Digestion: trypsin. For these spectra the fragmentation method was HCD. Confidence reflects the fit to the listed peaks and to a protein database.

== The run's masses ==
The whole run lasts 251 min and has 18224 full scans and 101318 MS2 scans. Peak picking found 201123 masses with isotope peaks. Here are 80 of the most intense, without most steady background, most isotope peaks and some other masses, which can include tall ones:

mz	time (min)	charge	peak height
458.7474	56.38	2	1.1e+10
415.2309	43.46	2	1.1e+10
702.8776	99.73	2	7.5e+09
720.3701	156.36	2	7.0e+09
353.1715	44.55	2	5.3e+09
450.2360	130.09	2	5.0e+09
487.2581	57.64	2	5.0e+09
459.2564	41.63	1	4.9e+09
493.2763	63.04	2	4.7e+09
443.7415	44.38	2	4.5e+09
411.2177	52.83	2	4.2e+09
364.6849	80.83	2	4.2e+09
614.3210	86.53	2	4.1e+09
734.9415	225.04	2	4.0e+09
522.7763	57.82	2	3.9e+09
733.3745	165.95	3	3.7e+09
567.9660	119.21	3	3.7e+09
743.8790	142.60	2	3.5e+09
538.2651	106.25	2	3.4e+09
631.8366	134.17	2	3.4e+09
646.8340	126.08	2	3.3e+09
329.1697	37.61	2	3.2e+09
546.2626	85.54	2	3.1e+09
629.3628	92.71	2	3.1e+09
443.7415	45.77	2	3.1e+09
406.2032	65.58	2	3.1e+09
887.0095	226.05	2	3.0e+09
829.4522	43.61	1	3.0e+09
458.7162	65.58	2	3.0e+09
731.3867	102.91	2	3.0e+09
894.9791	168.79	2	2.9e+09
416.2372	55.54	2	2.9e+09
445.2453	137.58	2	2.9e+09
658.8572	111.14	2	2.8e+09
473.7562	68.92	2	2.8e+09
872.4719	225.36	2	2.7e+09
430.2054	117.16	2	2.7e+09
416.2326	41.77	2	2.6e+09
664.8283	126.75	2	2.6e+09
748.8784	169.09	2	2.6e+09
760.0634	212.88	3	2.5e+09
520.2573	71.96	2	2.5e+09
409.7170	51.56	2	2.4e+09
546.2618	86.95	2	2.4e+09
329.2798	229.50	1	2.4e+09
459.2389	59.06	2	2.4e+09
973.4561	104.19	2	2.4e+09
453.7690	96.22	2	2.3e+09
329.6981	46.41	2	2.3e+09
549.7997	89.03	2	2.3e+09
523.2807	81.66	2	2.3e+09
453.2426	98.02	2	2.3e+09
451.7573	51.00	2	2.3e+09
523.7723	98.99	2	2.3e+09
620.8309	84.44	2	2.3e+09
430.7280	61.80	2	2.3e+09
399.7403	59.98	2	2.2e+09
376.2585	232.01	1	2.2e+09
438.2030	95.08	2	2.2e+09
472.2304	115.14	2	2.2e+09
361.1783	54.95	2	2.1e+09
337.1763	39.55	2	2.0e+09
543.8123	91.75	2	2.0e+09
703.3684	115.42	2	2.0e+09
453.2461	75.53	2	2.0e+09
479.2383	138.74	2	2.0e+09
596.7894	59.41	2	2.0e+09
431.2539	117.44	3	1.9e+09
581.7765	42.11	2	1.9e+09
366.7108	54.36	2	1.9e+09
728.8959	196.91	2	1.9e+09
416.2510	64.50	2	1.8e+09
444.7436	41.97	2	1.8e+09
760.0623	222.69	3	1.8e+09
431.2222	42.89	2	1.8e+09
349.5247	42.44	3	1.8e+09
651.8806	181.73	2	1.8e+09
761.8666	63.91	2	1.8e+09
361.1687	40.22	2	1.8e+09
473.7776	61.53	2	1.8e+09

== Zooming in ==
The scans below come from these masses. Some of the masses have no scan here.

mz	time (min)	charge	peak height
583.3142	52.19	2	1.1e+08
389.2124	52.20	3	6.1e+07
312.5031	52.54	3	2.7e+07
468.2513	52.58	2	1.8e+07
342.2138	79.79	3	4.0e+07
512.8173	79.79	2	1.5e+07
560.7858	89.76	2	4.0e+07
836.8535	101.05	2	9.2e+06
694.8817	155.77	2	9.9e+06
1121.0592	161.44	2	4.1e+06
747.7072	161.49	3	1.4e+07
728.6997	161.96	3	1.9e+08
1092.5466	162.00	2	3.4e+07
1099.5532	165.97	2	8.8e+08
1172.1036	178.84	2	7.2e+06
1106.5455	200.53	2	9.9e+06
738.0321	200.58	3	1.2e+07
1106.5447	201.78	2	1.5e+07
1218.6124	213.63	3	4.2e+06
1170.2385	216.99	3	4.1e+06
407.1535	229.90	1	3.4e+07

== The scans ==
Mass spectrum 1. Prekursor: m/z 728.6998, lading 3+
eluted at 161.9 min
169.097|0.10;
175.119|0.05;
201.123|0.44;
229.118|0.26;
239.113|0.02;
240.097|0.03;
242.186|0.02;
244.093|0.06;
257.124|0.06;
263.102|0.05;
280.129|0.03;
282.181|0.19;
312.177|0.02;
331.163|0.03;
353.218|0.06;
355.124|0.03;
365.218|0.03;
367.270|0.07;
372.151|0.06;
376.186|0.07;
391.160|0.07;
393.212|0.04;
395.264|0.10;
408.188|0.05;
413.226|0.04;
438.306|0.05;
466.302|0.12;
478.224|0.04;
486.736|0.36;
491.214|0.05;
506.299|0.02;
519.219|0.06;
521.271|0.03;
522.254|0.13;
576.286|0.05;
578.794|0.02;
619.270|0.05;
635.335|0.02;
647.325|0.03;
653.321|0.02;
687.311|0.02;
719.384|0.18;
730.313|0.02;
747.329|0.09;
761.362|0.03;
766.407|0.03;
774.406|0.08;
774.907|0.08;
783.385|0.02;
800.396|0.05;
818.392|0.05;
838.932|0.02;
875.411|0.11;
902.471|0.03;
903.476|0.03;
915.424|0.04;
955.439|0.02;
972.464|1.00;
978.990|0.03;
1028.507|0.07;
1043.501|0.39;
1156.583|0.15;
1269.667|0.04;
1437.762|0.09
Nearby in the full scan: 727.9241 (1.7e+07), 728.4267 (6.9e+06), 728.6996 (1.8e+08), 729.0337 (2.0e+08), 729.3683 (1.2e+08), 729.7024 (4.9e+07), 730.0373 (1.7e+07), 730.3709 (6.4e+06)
Assignments: [(175.12, "y(1) +R"), (312.18, "y(2) +H"), (413.23, "y(3) +T"), (576.29, "y(4) +Y"), (647.33, "y(5) +A"), (761.36, "y(6) +N"), (818.39, "y(7) +G"), (875.41, "y(8) +G"), (972.46, "y(9) +P"), (486.74, "y(9)++"), (1043.50, "y(10) +A"), (522.25, "y(10)++"), (1156.58, "y(11) +I"), (578.79, "y(11)++"), (1269.67, "y(12) +L"), (635.34, "y(12)++"), (1437.76, "y(14) +PA"), (719.38, "y(14)++"), (229.12, "b(2) +DL"), (376.19, "b(3) +F"), (491.21, "b(4) +D"), (619.27, "b(5) +Q"), (747.33, "b(6) +Q"), (915.42, "b(8) +PA"), (1028.51, "b(9) +L"), (955.44, "y(9)-NH3"), (478.22, "y(9)-NH3++"), (774.41, "y(15)-H2O++"), (838.93, "y(16)-NH3++"), (201.12, "a(2)"), (169.10, "int. PA"), (239.11, "int. TH"), (244.09, "int. DQ"), (257.12, "int. QQ"), (263.10, "int. FD"), (282.18, "int. PAL"), (372.15, "int. DQQ"), (391.16, "int. FDQ"), (395.26, "int. PALI"), (466.30, "int. PALIA"), (519.22, "int. FDQQ"), (774.91, "y(15)-H2O++ iso1")]
Suggested sequence: DLFDQQPALIAPGGNAYTHR [very high, 99%]

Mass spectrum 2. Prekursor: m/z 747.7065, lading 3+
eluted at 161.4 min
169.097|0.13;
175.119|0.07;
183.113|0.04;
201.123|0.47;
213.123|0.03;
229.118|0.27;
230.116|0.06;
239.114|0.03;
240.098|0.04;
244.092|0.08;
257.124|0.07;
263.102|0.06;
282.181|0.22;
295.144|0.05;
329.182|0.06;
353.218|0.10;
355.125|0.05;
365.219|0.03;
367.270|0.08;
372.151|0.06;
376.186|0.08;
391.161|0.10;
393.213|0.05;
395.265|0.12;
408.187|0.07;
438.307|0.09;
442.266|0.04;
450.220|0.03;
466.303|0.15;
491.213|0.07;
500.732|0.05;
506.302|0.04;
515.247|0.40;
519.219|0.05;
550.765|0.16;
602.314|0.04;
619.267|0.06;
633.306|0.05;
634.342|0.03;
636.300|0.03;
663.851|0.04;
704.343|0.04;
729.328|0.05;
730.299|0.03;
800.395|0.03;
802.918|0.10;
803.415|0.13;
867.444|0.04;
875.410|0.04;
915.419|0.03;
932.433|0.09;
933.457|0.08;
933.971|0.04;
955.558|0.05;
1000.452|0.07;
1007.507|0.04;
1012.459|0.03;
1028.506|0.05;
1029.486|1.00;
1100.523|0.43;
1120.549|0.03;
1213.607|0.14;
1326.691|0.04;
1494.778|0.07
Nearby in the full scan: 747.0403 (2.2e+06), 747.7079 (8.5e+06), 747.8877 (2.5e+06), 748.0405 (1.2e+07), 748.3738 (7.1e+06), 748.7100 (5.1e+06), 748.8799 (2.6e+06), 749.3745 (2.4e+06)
Relative to scan 1, this peptide measures about 57.02 Da heavier. The peaks in common include scan 1's b(2), b(3), b(4), b(5), b(8), b(9) and y(1). Shifted by that mass: scan 1's y(4) to 633.31, y(5) to 704.34, y(7) to 875.41, y(8) to 932.43, y(9) to 1029.49.
Assignments: [(175.12, "y(1) +R"), (633.31, "y(4) +YTH[Carbamidomethyl]"), (704.34, "y(5) +A"), (875.41, "y(7) +GN"), (932.43, "y(8) +G"), (1029.49, "y(9) +P"), (515.25, "y(9)++"), (1100.52, "y(10) +A"), (550.77, "y(10)++"), (1213.61, "y(11) +I"), (1326.69, "y(12) +L"), (663.85, "y(12)++"), (1494.78, "y(14) +PA"), (933.46, "y(17)++ +DQQ"), (229.12, "b(2) +DL"), (376.19, "b(3) +F"), (491.21, "b(4) +D"), (619.27, "b(5) +Q"), (915.42, "b(8) +QPA"), (1028.51, "b(9) +L"), (1012.46, "y(9)-NH3"), (802.92, "y(15)-H2O++"), (803.42, "y(15)-NH3++"), (867.44, "y(16)-NH3++"), (730.30, "b(6)-NH3"), (201.12, "a(2)"), (169.10, "int. PA"), (244.09, "int. DQ"), (257.12, "int. QQ"), (263.10, "int. FD"), (282.18, "int. PAL"), (372.15, "int. DQQ"), (391.16, "int. FDQ"), (395.27, "int. PALI"), (466.30, "int. PALIA"), (519.22, "int. FDQQ")]
Suggested sequence: DLFDQQPALIAPGGNAYTH[Carbamidomethyl]R [moderate, 70%] or something unlisted [very low, 30%]

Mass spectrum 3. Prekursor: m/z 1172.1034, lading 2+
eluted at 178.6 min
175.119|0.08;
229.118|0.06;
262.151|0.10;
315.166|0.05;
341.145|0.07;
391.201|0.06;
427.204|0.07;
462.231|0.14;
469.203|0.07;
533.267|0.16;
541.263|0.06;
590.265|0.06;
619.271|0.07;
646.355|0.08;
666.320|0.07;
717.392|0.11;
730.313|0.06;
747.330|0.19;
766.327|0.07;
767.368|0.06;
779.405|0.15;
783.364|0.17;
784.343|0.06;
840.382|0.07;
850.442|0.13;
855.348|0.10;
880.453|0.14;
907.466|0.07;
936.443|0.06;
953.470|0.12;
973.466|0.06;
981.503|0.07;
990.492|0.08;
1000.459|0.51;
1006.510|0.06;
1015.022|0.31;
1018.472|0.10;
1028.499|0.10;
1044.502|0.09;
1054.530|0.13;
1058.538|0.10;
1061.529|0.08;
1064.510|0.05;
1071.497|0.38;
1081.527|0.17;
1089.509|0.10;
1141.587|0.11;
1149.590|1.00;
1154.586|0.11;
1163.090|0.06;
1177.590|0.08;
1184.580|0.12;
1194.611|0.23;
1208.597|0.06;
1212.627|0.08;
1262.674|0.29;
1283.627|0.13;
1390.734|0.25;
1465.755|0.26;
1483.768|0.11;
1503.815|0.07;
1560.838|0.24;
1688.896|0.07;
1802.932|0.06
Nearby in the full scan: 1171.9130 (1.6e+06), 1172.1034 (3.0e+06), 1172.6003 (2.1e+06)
Assignments: [(175.12, "y(1) +R"), (229.12, "b(2) +DL"), (619.27, "b(5) +FDQ"), (747.33, "b(6) +Q"), (1028.50, "b(9) +PAL"), (1141.59, "b(10) +I"), (1212.63, "b(11) +A"), (1194.61, "b(11)-H2O")]
Suggested sequence: DLFDQQPALIAPGGNAYTHRR via the M+3 peak [high, 90%]

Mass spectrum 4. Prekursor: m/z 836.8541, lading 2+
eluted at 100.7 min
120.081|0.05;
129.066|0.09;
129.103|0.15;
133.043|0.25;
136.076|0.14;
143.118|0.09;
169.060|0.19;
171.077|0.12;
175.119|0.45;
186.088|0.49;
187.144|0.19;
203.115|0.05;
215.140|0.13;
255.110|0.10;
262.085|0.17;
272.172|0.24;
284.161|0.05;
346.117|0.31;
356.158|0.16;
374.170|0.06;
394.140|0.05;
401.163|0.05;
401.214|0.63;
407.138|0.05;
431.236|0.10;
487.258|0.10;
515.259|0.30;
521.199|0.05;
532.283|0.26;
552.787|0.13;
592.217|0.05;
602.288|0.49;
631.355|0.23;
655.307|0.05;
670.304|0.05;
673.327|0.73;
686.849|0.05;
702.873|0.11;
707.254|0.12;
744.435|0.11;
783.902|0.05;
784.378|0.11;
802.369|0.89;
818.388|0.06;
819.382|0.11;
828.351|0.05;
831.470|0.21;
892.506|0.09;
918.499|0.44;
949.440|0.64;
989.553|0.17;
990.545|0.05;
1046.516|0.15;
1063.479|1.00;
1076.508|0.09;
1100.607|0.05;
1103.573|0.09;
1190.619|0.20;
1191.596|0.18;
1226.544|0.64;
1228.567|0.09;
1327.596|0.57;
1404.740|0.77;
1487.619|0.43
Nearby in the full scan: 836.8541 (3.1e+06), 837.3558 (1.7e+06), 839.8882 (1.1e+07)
Assignments: [(175.12, "y(1) +R"), (401.21, "y(3) +PE"), (515.26, "y(4) +N"), (602.29, "y(5) +S"), (673.33, "y(6) +A"), (802.37, "y(7) +E"), (949.44, "y(8) +F"), (1063.48, "y(9) +N"), (1226.54, "y(10) +Y"), (1327.60, "y(11) +T"), (1487.62, "y(12) +C[Carbamidomethyl]"), (186.09, "b(2) +GQ"), (346.12, "b(3) +C[Carbamidomethyl]"), (169.06, "b(2)-NH3"), (592.22, "b(5)-H2O"), (707.25, "b(6)-NH3"), (828.35, "prec-NH3++"), (262.09, "int. C[Carbamidomethyl]T"), (120.08, "imm(F)"), (133.04, "imm(C(cam))"), (136.08, "imm(Y)")]
Suggested sequence: GQC[Carbamidomethyl]TYNFEASNPER [very high, 99%]

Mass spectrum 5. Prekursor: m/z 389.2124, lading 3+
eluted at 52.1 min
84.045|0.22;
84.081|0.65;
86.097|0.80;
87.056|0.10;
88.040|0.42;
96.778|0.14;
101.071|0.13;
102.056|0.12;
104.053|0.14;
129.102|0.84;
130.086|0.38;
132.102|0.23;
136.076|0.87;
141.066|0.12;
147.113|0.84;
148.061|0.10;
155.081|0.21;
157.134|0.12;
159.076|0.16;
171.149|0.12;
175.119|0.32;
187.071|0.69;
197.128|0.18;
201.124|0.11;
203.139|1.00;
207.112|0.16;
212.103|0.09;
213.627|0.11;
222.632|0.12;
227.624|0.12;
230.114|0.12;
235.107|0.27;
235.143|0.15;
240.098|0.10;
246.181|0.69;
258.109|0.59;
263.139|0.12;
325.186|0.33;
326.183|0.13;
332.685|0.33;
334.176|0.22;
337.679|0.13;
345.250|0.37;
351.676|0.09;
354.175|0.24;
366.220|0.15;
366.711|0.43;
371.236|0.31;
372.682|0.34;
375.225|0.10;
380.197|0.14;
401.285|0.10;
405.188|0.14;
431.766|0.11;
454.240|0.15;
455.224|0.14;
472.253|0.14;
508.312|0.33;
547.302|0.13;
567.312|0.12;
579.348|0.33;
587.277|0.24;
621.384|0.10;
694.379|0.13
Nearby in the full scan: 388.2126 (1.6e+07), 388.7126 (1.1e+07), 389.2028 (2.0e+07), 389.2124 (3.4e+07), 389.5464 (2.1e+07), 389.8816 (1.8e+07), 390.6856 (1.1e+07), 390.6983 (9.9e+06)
Assignments: [(147.11, "y(1) +K"), (246.18, "y(2) +V"), (345.25, "y(3) +V"), (508.31, "y(4) +Y"), (579.35, "y(5) +A"), (694.38, "y(6) +D"), (472.25, "b(5)"), (587.28, "b(6) +D"), (129.10, "y(1)-H2O"), (130.09, "y(1)-NH3"), (354.18, "b(4)-NH3"), (454.24, "b(5)-H2O"), (455.22, "b(5)-NH3"), (227.62, "b(5)-H2O++"), (334.18, "int. AYV"), (84.08, "imm(K-NH3)"), (87.06, "imm(N)"), (88.04, "imm(D)"), (136.08, "imm(Y)")]
Suggested sequence: KAGNTDAYVVK [very high, 99%]

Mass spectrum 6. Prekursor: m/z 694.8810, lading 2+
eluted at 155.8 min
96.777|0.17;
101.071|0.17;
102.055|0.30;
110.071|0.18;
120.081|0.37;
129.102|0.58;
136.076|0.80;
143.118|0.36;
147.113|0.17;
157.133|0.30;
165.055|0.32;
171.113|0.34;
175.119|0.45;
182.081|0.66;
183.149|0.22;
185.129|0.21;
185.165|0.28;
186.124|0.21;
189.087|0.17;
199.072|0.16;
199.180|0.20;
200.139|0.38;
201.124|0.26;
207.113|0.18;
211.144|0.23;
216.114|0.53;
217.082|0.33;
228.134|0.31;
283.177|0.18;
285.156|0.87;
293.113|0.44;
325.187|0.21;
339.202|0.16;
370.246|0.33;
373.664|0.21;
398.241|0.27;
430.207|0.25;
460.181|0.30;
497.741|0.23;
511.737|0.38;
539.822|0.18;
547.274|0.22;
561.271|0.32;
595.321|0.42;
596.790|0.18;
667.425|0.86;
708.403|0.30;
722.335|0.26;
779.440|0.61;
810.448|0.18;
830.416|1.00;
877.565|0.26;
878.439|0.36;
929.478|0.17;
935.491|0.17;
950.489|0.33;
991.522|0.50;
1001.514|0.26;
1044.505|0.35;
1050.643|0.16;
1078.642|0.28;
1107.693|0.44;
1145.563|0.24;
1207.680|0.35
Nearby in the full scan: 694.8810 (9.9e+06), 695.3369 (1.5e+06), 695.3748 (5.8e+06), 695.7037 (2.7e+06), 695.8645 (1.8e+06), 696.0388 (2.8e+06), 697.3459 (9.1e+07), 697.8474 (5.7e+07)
Assignments: [(182.08, "y(1) +Y"), (722.34, "y(6)"), (878.44, "y(7) +R"), (991.52, "y(8) +L"), (171.11, "b(2) +LG"), (285.16, "b(3) +N"), (398.24, "b(4) +L"), (667.43, "b(6) +LR"), (877.57, "b(8) +PL"), (1078.64, "b(10) +NS"), (539.82, "b(10)++"), (1207.68, "b(11) +E"), (293.11, "y(2)-H2O"), (143.12, "a(2)"), (370.25, "a(4)"), (1050.64, "a(10)"), (325.19, "int. PLN"), (102.06, "imm(E)"), (136.08, "imm(Y)")]
Suggested sequence: LGNLLRPLNSEY [very high, 99%]

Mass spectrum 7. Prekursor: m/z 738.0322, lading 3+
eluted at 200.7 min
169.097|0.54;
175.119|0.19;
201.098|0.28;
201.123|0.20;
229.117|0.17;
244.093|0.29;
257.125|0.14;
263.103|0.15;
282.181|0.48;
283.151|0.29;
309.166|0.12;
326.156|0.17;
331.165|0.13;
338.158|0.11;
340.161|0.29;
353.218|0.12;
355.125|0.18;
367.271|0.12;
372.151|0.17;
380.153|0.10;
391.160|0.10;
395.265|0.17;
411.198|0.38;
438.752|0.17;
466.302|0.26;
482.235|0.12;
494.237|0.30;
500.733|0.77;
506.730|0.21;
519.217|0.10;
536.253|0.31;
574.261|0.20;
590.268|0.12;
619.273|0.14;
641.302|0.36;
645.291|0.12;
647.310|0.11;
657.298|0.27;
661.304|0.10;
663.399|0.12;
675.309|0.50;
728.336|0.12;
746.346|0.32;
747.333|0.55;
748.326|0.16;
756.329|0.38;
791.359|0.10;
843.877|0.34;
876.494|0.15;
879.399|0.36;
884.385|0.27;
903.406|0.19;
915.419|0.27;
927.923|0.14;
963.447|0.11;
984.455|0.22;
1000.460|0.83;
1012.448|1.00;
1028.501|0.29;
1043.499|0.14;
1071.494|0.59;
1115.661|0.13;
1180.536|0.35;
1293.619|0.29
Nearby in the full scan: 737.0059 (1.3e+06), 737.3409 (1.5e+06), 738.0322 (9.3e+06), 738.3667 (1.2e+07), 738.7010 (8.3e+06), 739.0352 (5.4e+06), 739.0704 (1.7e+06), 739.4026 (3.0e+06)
Relative to scan 1, the neutral mass is about 28.00 Da heavier. Recurring here: that scan's b(2), b(5), b(6), b(8), b(9) and y(1). Shifted by that mass, divided by the ion's charge: that scan's y(8) to 903.41, y(9) to 1000.46, y(9)++ to 500.73, y(10) to 1071.49, y(10)++ to 536.25.
Assignments: [(175.12, "y(1) +R"), (903.41, "y(8)"), (1000.46, "y(9) +P"), (500.73, "y(9)++"), (1071.49, "y(10) +A"), (536.25, "y(10)++"), (229.12, "b(2) +DL"), (619.27, "b(5) +FDQ"), (747.33, "b(6) +Q"), (915.42, "b(8) +PA"), (1028.50, "b(9) +L"), (201.12, "a(2)"), (282.18, "int. PAL"), (372.15, "int. DQQ"), (391.16, "int. FDQ"), (395.27, "int. PALI"), (466.30, "int. PALIA"), (519.22, "int. FDQQ")]
Suggested sequence: DLFDQQPALIAPGGNAYT[Formyl]HR [high, 85%] or something unlisted [very low, 15%]

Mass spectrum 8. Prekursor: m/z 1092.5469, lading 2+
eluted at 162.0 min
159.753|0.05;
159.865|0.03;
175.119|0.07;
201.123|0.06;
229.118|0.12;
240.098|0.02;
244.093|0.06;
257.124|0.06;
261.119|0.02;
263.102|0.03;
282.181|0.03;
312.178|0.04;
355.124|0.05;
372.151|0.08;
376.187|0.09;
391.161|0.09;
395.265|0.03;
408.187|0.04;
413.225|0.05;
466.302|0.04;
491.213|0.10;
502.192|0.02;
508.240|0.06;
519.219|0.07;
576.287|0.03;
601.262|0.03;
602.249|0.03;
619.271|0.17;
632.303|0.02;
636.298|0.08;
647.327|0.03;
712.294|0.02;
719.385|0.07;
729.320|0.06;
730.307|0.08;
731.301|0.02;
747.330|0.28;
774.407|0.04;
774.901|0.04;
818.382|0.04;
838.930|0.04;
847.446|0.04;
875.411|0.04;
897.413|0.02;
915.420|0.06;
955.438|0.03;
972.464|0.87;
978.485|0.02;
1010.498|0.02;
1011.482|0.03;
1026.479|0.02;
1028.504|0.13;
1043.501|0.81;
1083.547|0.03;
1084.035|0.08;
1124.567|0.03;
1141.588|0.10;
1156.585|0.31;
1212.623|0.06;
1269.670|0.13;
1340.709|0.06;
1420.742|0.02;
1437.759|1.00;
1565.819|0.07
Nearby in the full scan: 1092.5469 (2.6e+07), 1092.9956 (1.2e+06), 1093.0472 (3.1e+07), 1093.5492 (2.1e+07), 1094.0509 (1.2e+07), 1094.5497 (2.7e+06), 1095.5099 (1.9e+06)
Same neutral mass as scan 1, in a different charge state and at about the same time. The peaks in common include that scan's y(7), y(8), y(9), y(10), y(11), y(12), y(14) and y(14)++.
Assignments: [(175.12, "y(1) +R"), (312.18, "y(2) +H"), (413.23, "y(3) +T"), (576.29, "y(4) +Y"), (647.33, "y(5) +A"), (818.38, "y(7) +GN"), (875.41, "y(8) +G"), (972.46, "y(9) +P"), (1043.50, "y(10) +A"), (1156.59, "y(11) +I"), (1269.67, "y(12) +L"), (1340.71, "y(13) +A"), (1437.76, "y(14) +P"), (719.39, "y(14)++"), (1565.82, "y(15) +Q"), (847.45, "y(16)++ +Q"), (978.49, "y(18)++ +FD"), (229.12, "b(2) +DL"), (376.19, "b(3) +F"), (491.21, "b(4) +D"), (619.27, "b(5) +Q"), (747.33, "b(6) +Q"), (915.42, "b(8) +PA"), (1028.50, "b(9) +L"), (1141.59, "b(10) +I"), (1212.62, "b(11) +A"), (955.44, "y(9)-NH3"), (1026.48, "y(10)-NH3"), (1420.74, "y(14)-NH3"), (774.41, "y(15)-H2O++"), (774.90, "y(15)-NH3++"), (838.93, "y(16)-NH3++"), (601.26, "b(5)-H2O"), (602.25, "b(5)-NH3"), (729.32, "b(6)-H2O"), (730.31, "b(6)-NH3"), (897.41, "b(8)-H2O"), (1010.50, "b(9)-H2O"), (1011.48, "b(9)-NH3"), (1124.57, "b(10)-NH3"), (201.12, "a(2)"), (1083.55, "prec-H2O++"), (1084.04, "prec-NH3++"), (244.09, "int. DQ"), (257.12, "int. QQ"), (263.10, "int. FD"), (282.18, "int. PAL"), (372.15, "int. DQQ"), (391.16, "int. FDQ"), (395.27, "int. PALI"), (466.30, "int. PALIA"), (519.22, "int. FDQQ")]
Suggested sequence: DLFDQQPALIAPGGNAYTHR [very high, 99%]

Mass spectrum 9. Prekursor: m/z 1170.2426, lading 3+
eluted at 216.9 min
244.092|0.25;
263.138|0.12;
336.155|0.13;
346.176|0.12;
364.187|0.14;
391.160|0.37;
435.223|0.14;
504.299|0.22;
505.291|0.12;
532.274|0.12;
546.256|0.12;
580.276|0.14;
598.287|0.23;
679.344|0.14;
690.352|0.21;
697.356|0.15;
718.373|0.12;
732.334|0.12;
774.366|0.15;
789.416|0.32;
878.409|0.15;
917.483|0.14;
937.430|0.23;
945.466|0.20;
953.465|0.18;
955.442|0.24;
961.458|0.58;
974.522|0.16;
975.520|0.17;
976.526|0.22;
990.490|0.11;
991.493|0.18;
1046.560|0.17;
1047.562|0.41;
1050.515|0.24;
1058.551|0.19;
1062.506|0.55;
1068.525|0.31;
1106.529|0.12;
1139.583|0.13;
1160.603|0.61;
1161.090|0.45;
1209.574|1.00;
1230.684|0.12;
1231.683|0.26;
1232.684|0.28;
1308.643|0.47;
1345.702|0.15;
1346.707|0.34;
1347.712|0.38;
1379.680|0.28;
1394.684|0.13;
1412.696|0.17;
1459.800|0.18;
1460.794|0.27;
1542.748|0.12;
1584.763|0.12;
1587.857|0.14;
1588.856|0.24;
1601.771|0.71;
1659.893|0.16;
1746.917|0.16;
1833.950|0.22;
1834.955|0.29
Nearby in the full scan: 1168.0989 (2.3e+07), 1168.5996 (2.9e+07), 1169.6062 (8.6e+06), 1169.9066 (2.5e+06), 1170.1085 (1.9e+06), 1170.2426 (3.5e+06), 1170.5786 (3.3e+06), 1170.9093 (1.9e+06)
Assignments: [(532.27, "y(4)"), (718.37, "y(6) +SV"), (789.42, "y(7) +A"), (961.46, "y(9) +GD"), (1062.51, "y(10) +T"), (1209.57, "y(11) +F"), (1308.64, "y(12) +V"), (1379.68, "y(13) +A"), (1542.75, "y(14) +Y"), (953.47, "y(17)++ +YVT"), (244.09, "int. GDA"), (336.16, "int. TYA"), (346.18, "int. YVT-H2O"), (364.19, "int. YVT"), (435.22, "int. VTYA")]
Suggested sequence: MAAC[Carbamidomethyl]LR[Methyl]DM[Oxidation]EIVLR[Methyl]YVTYAVFTGDASVLEDR [very low, 10%] or M[Oxidation]AAC[Carbamidomethyl]LRD[Methyl]ME[Methyl]IVLRYVTYAVFTGDASVLEDR [very low, 5%] or M[Oxidation]AAC[Carbamidomethyl]LRD[Methyl]MEIVLR[Methyl]YVTYAVFTGDASVLEDR [very low, 5%] or M[Oxidation]AAC[Carbamidomethyl]LR[Methyl]D[Methyl]MEIVLRYVTYAVFTGDASVLEDR [very low, 5%] or something unlisted [moderate, 75%]
Too few site-determining ions to place the modification firmly.

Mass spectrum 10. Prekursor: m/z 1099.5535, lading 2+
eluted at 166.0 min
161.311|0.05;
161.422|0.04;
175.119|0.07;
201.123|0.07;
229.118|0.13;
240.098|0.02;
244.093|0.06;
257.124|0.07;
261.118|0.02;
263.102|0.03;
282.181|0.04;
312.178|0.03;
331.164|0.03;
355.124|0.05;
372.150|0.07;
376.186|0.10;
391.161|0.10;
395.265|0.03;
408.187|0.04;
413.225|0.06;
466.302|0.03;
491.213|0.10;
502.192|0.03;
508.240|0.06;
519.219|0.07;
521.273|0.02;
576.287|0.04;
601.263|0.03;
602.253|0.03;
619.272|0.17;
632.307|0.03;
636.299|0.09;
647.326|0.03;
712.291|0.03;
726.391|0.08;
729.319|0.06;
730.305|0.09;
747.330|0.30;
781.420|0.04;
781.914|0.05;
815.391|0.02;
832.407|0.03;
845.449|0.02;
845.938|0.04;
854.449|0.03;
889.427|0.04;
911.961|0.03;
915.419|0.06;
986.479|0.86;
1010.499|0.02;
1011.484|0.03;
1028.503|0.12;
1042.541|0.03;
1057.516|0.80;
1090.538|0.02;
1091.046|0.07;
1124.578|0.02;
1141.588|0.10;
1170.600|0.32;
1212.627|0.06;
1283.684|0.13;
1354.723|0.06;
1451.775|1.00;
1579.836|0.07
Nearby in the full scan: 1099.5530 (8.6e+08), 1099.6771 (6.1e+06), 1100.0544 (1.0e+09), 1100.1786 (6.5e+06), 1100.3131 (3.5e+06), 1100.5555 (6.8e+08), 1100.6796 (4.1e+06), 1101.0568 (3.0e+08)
Assignments: no assignments
Suggested sequence: unassigned

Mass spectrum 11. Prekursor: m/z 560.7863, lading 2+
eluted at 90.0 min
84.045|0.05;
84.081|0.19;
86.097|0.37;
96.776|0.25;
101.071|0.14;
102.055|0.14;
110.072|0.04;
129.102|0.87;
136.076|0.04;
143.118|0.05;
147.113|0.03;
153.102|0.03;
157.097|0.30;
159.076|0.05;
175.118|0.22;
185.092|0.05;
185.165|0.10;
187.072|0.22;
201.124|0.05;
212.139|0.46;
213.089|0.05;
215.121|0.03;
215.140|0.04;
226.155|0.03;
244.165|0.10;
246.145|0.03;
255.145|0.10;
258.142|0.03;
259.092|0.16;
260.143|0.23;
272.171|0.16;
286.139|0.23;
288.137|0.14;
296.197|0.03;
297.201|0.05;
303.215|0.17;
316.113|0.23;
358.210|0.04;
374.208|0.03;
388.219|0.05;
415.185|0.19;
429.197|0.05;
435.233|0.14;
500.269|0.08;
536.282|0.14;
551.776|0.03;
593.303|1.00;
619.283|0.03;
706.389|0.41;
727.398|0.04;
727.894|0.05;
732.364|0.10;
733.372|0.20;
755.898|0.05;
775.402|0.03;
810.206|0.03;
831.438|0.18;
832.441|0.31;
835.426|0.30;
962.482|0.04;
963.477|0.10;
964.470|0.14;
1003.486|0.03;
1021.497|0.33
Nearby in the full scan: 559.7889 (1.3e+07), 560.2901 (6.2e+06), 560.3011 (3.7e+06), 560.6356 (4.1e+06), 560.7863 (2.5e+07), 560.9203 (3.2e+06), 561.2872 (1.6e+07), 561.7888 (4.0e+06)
Assignments: no assignments
Suggested sequence: no peptide assigned

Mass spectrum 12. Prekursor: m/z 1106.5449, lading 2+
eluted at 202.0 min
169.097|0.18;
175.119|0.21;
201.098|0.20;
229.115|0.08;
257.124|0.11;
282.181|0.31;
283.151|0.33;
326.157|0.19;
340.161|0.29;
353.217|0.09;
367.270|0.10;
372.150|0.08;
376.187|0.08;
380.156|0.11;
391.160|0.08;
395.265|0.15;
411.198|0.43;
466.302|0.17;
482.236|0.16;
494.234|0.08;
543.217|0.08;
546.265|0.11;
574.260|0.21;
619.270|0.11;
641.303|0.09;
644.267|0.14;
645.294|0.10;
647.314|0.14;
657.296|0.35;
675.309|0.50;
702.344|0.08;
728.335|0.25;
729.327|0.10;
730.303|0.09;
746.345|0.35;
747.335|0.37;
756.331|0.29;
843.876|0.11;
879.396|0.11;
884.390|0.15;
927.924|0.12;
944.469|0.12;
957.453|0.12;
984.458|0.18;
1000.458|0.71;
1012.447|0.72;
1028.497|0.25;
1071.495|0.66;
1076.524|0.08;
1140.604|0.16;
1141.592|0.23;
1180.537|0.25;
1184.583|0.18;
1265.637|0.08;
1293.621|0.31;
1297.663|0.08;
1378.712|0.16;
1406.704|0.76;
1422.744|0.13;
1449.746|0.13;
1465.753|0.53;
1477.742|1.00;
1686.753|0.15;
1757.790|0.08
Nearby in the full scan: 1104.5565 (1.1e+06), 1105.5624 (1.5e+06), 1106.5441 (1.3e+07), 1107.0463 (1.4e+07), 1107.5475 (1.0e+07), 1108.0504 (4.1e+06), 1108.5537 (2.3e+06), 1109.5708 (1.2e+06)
Same neutral mass as scan 7, at another charge. The peaks in common include scan 7's b(2), b(5), b(6), b(9), y(1), y(9) and y(10).
Assignments: [(175.12, "y(1) +R"), (1000.46, "y(9)"), (1071.50, "y(10) +A"), (1184.58, "y(11) +I"), (1297.66, "y(12) +L"), (1465.75, "y(14) +PA"), (229.12, "b(2) +DL"), (376.19, "b(3) +F"), (619.27, "b(5) +DQ"), (747.34, "b(6) +Q"), (1028.50, "b(9) +PAL"), (1141.59, "b(10) +I"), (729.33, "b(6)-H2O"), (730.30, "b(6)-NH3"), (1406.70, "b(14)-NH3"), (282.18, "int. PAL"), (372.15, "int. DQQ"), (391.16, "int. FDQ"), (395.27, "int. PALI"), (466.30, "int. PALIA")]
Suggested sequence: DLFDQQPALIAPGGNAYT[Formyl]HR [moderate, 70%] or something unlisted [very low, 30%]

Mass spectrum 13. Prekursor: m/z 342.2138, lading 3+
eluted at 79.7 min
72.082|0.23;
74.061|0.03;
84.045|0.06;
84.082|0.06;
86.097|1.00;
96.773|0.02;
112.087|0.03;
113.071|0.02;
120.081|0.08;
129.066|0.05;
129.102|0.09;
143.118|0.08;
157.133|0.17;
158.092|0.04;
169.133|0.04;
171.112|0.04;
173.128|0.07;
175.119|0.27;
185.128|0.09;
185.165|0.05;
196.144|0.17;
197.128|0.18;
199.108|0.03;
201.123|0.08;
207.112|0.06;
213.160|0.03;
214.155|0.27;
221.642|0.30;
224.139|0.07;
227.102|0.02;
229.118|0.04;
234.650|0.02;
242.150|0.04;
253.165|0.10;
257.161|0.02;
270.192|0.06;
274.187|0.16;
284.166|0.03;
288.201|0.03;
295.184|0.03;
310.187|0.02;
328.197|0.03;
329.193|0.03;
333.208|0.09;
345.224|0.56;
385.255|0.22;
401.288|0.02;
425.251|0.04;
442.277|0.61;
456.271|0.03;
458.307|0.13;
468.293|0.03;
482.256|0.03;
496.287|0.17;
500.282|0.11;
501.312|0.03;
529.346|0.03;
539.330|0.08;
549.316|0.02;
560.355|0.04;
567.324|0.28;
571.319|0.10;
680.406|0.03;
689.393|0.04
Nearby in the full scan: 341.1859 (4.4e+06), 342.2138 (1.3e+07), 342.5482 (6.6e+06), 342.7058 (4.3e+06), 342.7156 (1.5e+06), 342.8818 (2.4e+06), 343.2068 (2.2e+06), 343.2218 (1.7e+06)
Assignments: [(175.12, "y(1) +R"), (274.19, "y(2) +V"), (345.22, "y(3) +A"), (458.31, "y(4) +L"), (529.35, "y(5) +A"), (456.27, "y(8)++ +RPE"), (270.19, "b(2) +LR"), (496.29, "b(4) +PE"), (567.32, "b(5) +A"), (284.17, "b(5)++"), (680.41, "b(6) +L"), (158.09, "y(1)-NH3"), (257.16, "y(2)-NH3"), (328.20, "y(3)-NH3"), (253.17, "b(2)-NH3"), (549.32, "b(5)-H2O"), (468.29, "a(4)"), (539.33, "a(5)"), (143.12, "int. AV-CO"), (157.13, "int. AL-CO"), (171.11, "int. AV"), (185.13, "int. AL"), (199.11, "int. PE-CO"), (227.10, "int. PE"), (72.08, "imm(V)"), (84.05, "imm(E-H2O)"), (86.10, "imm(L/I)"), (112.09, "imm(R-NH3)")]
Suggested sequence: LRPEALAVR [very high, 99%]

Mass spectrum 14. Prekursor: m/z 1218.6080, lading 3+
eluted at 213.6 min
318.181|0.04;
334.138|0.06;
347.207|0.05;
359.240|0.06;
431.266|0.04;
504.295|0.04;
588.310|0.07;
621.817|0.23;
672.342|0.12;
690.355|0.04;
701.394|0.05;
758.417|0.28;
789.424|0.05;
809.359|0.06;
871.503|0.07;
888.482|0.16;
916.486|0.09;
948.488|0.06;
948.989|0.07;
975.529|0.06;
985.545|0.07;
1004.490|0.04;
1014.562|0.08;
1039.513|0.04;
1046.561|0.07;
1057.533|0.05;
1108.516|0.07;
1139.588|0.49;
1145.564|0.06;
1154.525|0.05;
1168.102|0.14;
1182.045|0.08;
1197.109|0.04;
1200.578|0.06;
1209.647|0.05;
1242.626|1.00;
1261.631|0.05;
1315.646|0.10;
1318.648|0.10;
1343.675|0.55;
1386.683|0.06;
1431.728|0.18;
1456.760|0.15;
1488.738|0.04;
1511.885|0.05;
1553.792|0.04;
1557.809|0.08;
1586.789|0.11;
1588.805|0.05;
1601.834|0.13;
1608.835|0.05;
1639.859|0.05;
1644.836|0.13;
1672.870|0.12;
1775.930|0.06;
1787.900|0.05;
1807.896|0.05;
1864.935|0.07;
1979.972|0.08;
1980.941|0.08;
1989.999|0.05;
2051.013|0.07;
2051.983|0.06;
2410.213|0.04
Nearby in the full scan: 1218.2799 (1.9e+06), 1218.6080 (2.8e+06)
Assignments: [(359.24, "y(3) +LAR"), (588.31, "y(5) +ND"), (701.39, "y(6) +L"), (758.42, "y(7) +G"), (871.50, "y(8) +I"), (985.55, "y(9) +N"), (1145.56, "y(10) +C[Carbamidomethyl]"), (1242.63, "y(11) +P"), (621.82, "y(11)++"), (1343.68, "y(12) +T"), (672.34, "y(12)++"), (1456.76, "y(13) +I"), (1557.81, "y(14) +T"), (1644.84, "y(15) +S"), (1807.90, "y(16) +Y"), (1864.94, "y(17) +G"), (1979.97, "y(18) +N[Deamidated]"), (2051.01, "y(19) +A"), (1553.79, "y(29)++")]
Suggested sequence: AVGFGDDDFGKPIVAIAN[Deamidated]GYSTITPC[Carbamidomethyl]NIGLNDLAR via the M+1 peak [low, 55%] or AVGFGDDDFGKPIVAIANGYSTITPC[Carbamidomethyl]NIGLNDLAR via the M+2 peak [very low, 35%]
A deamidated peptide is hard to tell from a heavier isotope of the unmodified one.

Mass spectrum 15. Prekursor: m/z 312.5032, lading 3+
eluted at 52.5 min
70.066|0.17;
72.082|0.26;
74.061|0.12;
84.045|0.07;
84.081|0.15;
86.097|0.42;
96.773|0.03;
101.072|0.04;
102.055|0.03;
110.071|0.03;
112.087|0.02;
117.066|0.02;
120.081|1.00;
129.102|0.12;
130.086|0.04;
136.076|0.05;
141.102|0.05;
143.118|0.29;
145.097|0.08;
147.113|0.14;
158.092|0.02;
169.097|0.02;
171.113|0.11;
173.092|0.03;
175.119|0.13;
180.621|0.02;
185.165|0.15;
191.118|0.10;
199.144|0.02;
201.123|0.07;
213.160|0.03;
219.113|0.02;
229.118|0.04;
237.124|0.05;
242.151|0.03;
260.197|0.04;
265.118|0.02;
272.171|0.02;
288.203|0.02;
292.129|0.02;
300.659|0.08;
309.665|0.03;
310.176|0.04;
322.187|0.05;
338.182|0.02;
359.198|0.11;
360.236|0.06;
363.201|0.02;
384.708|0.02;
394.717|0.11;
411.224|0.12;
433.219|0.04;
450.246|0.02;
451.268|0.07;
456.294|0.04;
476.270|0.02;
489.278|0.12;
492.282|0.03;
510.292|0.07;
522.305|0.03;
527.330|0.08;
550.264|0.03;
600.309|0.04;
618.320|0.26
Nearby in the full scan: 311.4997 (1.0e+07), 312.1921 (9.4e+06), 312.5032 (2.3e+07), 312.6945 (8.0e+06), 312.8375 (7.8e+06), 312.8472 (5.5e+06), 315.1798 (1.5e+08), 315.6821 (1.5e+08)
Assignments: [(175.12, "y(1) +R"), (360.24, "y(3) +GK"), (180.62, "y(3)++"), (489.28, "y(4) +E"), (618.32, "y(5) +E"), (309.67, "y(5)++"), (359.20, "y(6)++ +V"), (394.72, "y(7)++ +A"), (219.11, "b(2) +FA"), (158.09, "y(1)-NH3"), (600.31, "y(5)-H2O"), (300.66, "y(5)-H2O++"), (191.12, "a(2)"), (143.12, "int. AV-CO"), (171.11, "int. AV"), (201.12, "int. VE-CO"), (229.12, "int. VE"), (72.08, "imm(V)"), (84.05, "imm(E-H2O)"), (84.08, "imm(K-NH3)"), (102.06, "imm(E)"), (112.09, "imm(R-NH3)"), (120.08, "imm(F)")]
Suggested sequence: FAVEEGKR [very high, 99%]

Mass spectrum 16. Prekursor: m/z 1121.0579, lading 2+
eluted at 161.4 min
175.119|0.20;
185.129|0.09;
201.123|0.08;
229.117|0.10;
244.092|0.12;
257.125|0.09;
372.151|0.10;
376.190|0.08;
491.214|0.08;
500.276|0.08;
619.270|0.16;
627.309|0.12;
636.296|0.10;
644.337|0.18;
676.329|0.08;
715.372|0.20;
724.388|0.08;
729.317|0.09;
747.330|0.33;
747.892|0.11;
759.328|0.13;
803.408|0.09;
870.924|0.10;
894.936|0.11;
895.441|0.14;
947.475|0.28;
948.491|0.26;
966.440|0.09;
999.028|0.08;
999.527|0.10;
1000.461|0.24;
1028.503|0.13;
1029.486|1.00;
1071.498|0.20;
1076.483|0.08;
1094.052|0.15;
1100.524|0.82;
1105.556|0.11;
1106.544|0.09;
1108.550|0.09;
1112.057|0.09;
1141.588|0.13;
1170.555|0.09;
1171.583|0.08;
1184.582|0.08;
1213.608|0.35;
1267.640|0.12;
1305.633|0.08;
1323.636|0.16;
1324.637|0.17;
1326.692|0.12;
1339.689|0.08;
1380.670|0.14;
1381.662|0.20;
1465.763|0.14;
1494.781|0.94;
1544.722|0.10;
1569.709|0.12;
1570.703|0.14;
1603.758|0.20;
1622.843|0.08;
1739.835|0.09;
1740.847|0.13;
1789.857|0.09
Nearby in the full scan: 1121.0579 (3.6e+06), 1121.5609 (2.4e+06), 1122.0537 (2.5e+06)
Against scan 8, the neutral mass is about 57.02 Da heavier. The peaks in common include that scan's b(2), b(3), b(4), b(5), b(6), b(9), b(10) and y(1). Shifted by that mass: that scan's y(9) to 1029.49, y(10) to 1100.52, y(11) to 1213.61, y(12) to 1326.69, y(14) to 1494.78.
Assignments: [(175.12, "y(1) +R"), (1029.49, "y(9)"), (1100.52, "y(10) +A"), (1213.61, "y(11) +I"), (1326.69, "y(12) +L"), (1494.78, "y(14) +PA"), (747.89, "y(14)++"), (1622.84, "y(15) +Q"), (229.12, "b(2) +DL"), (376.19, "b(3) +F"), (491.21, "b(4) +D"), (619.27, "b(5) +Q"), (747.33, "b(6) +Q"), (1028.50, "b(9) +PAL"), (1141.59, "b(10) +I"), (803.41, "y(15)-NH3++"), (729.32, "b(6)-H2O"), (201.12, "a(2)"), (1112.06, "prec-H2O++"), (185.13, "int. AL"), (244.09, "int. DQ"), (257.13, "int. QQ"), (372.15, "int. DQQ")]
Suggested sequence: DLFDQQPALIAPGGNAYTH[Carbamidomethyl]R [moderate, 65%] or something unlisted [very low, 35%]

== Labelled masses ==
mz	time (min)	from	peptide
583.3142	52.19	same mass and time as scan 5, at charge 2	KAGNTDAYVVK
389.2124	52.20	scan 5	KAGNTDAYVVK
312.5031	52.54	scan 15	FAVEEGKR
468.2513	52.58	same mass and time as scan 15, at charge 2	FAVEEGKR
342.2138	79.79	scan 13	LRPEALAVR
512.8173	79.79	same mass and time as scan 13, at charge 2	LRPEALAVR
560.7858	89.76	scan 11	not assigned
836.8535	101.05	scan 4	GQC[Carbamidomethyl]TYNFEASNPER
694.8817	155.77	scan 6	LGNLLRPLNSEY
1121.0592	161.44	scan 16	DLFDQQPALIAPGGNAYTH[Carbamidomethyl]R (uncertain)
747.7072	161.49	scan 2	DLFDQQPALIAPGGNAYTH[Carbamidomethyl]R (uncertain)
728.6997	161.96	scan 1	DLFDQQPALIAPGGNAYTHR
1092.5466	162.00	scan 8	DLFDQQPALIAPGGNAYTHR
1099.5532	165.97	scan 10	not assigned
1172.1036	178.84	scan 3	DLFDQQPALIAPGGNAYTHRR via the M+3 peak
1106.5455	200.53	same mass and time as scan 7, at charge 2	DLFDQQPALIAPGGNAYT[Formyl]HR
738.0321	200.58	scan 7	DLFDQQPALIAPGGNAYT[Formyl]HR
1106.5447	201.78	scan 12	DLFDQQPALIAPGGNAYT[Formyl]HR (uncertain)
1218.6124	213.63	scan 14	AVGFGDDDFGKPIVAIAN[Deamidated]GYSTITPC[Carbamidomethyl]NIGLNDLAR via the M+1 peak (uncertain)
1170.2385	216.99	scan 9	MAAC[Carbamidomethyl]LR[Methyl]DM[Oxidation]EIVLR[Methyl]YVTYAVFTGDASVLEDR (only a guess)
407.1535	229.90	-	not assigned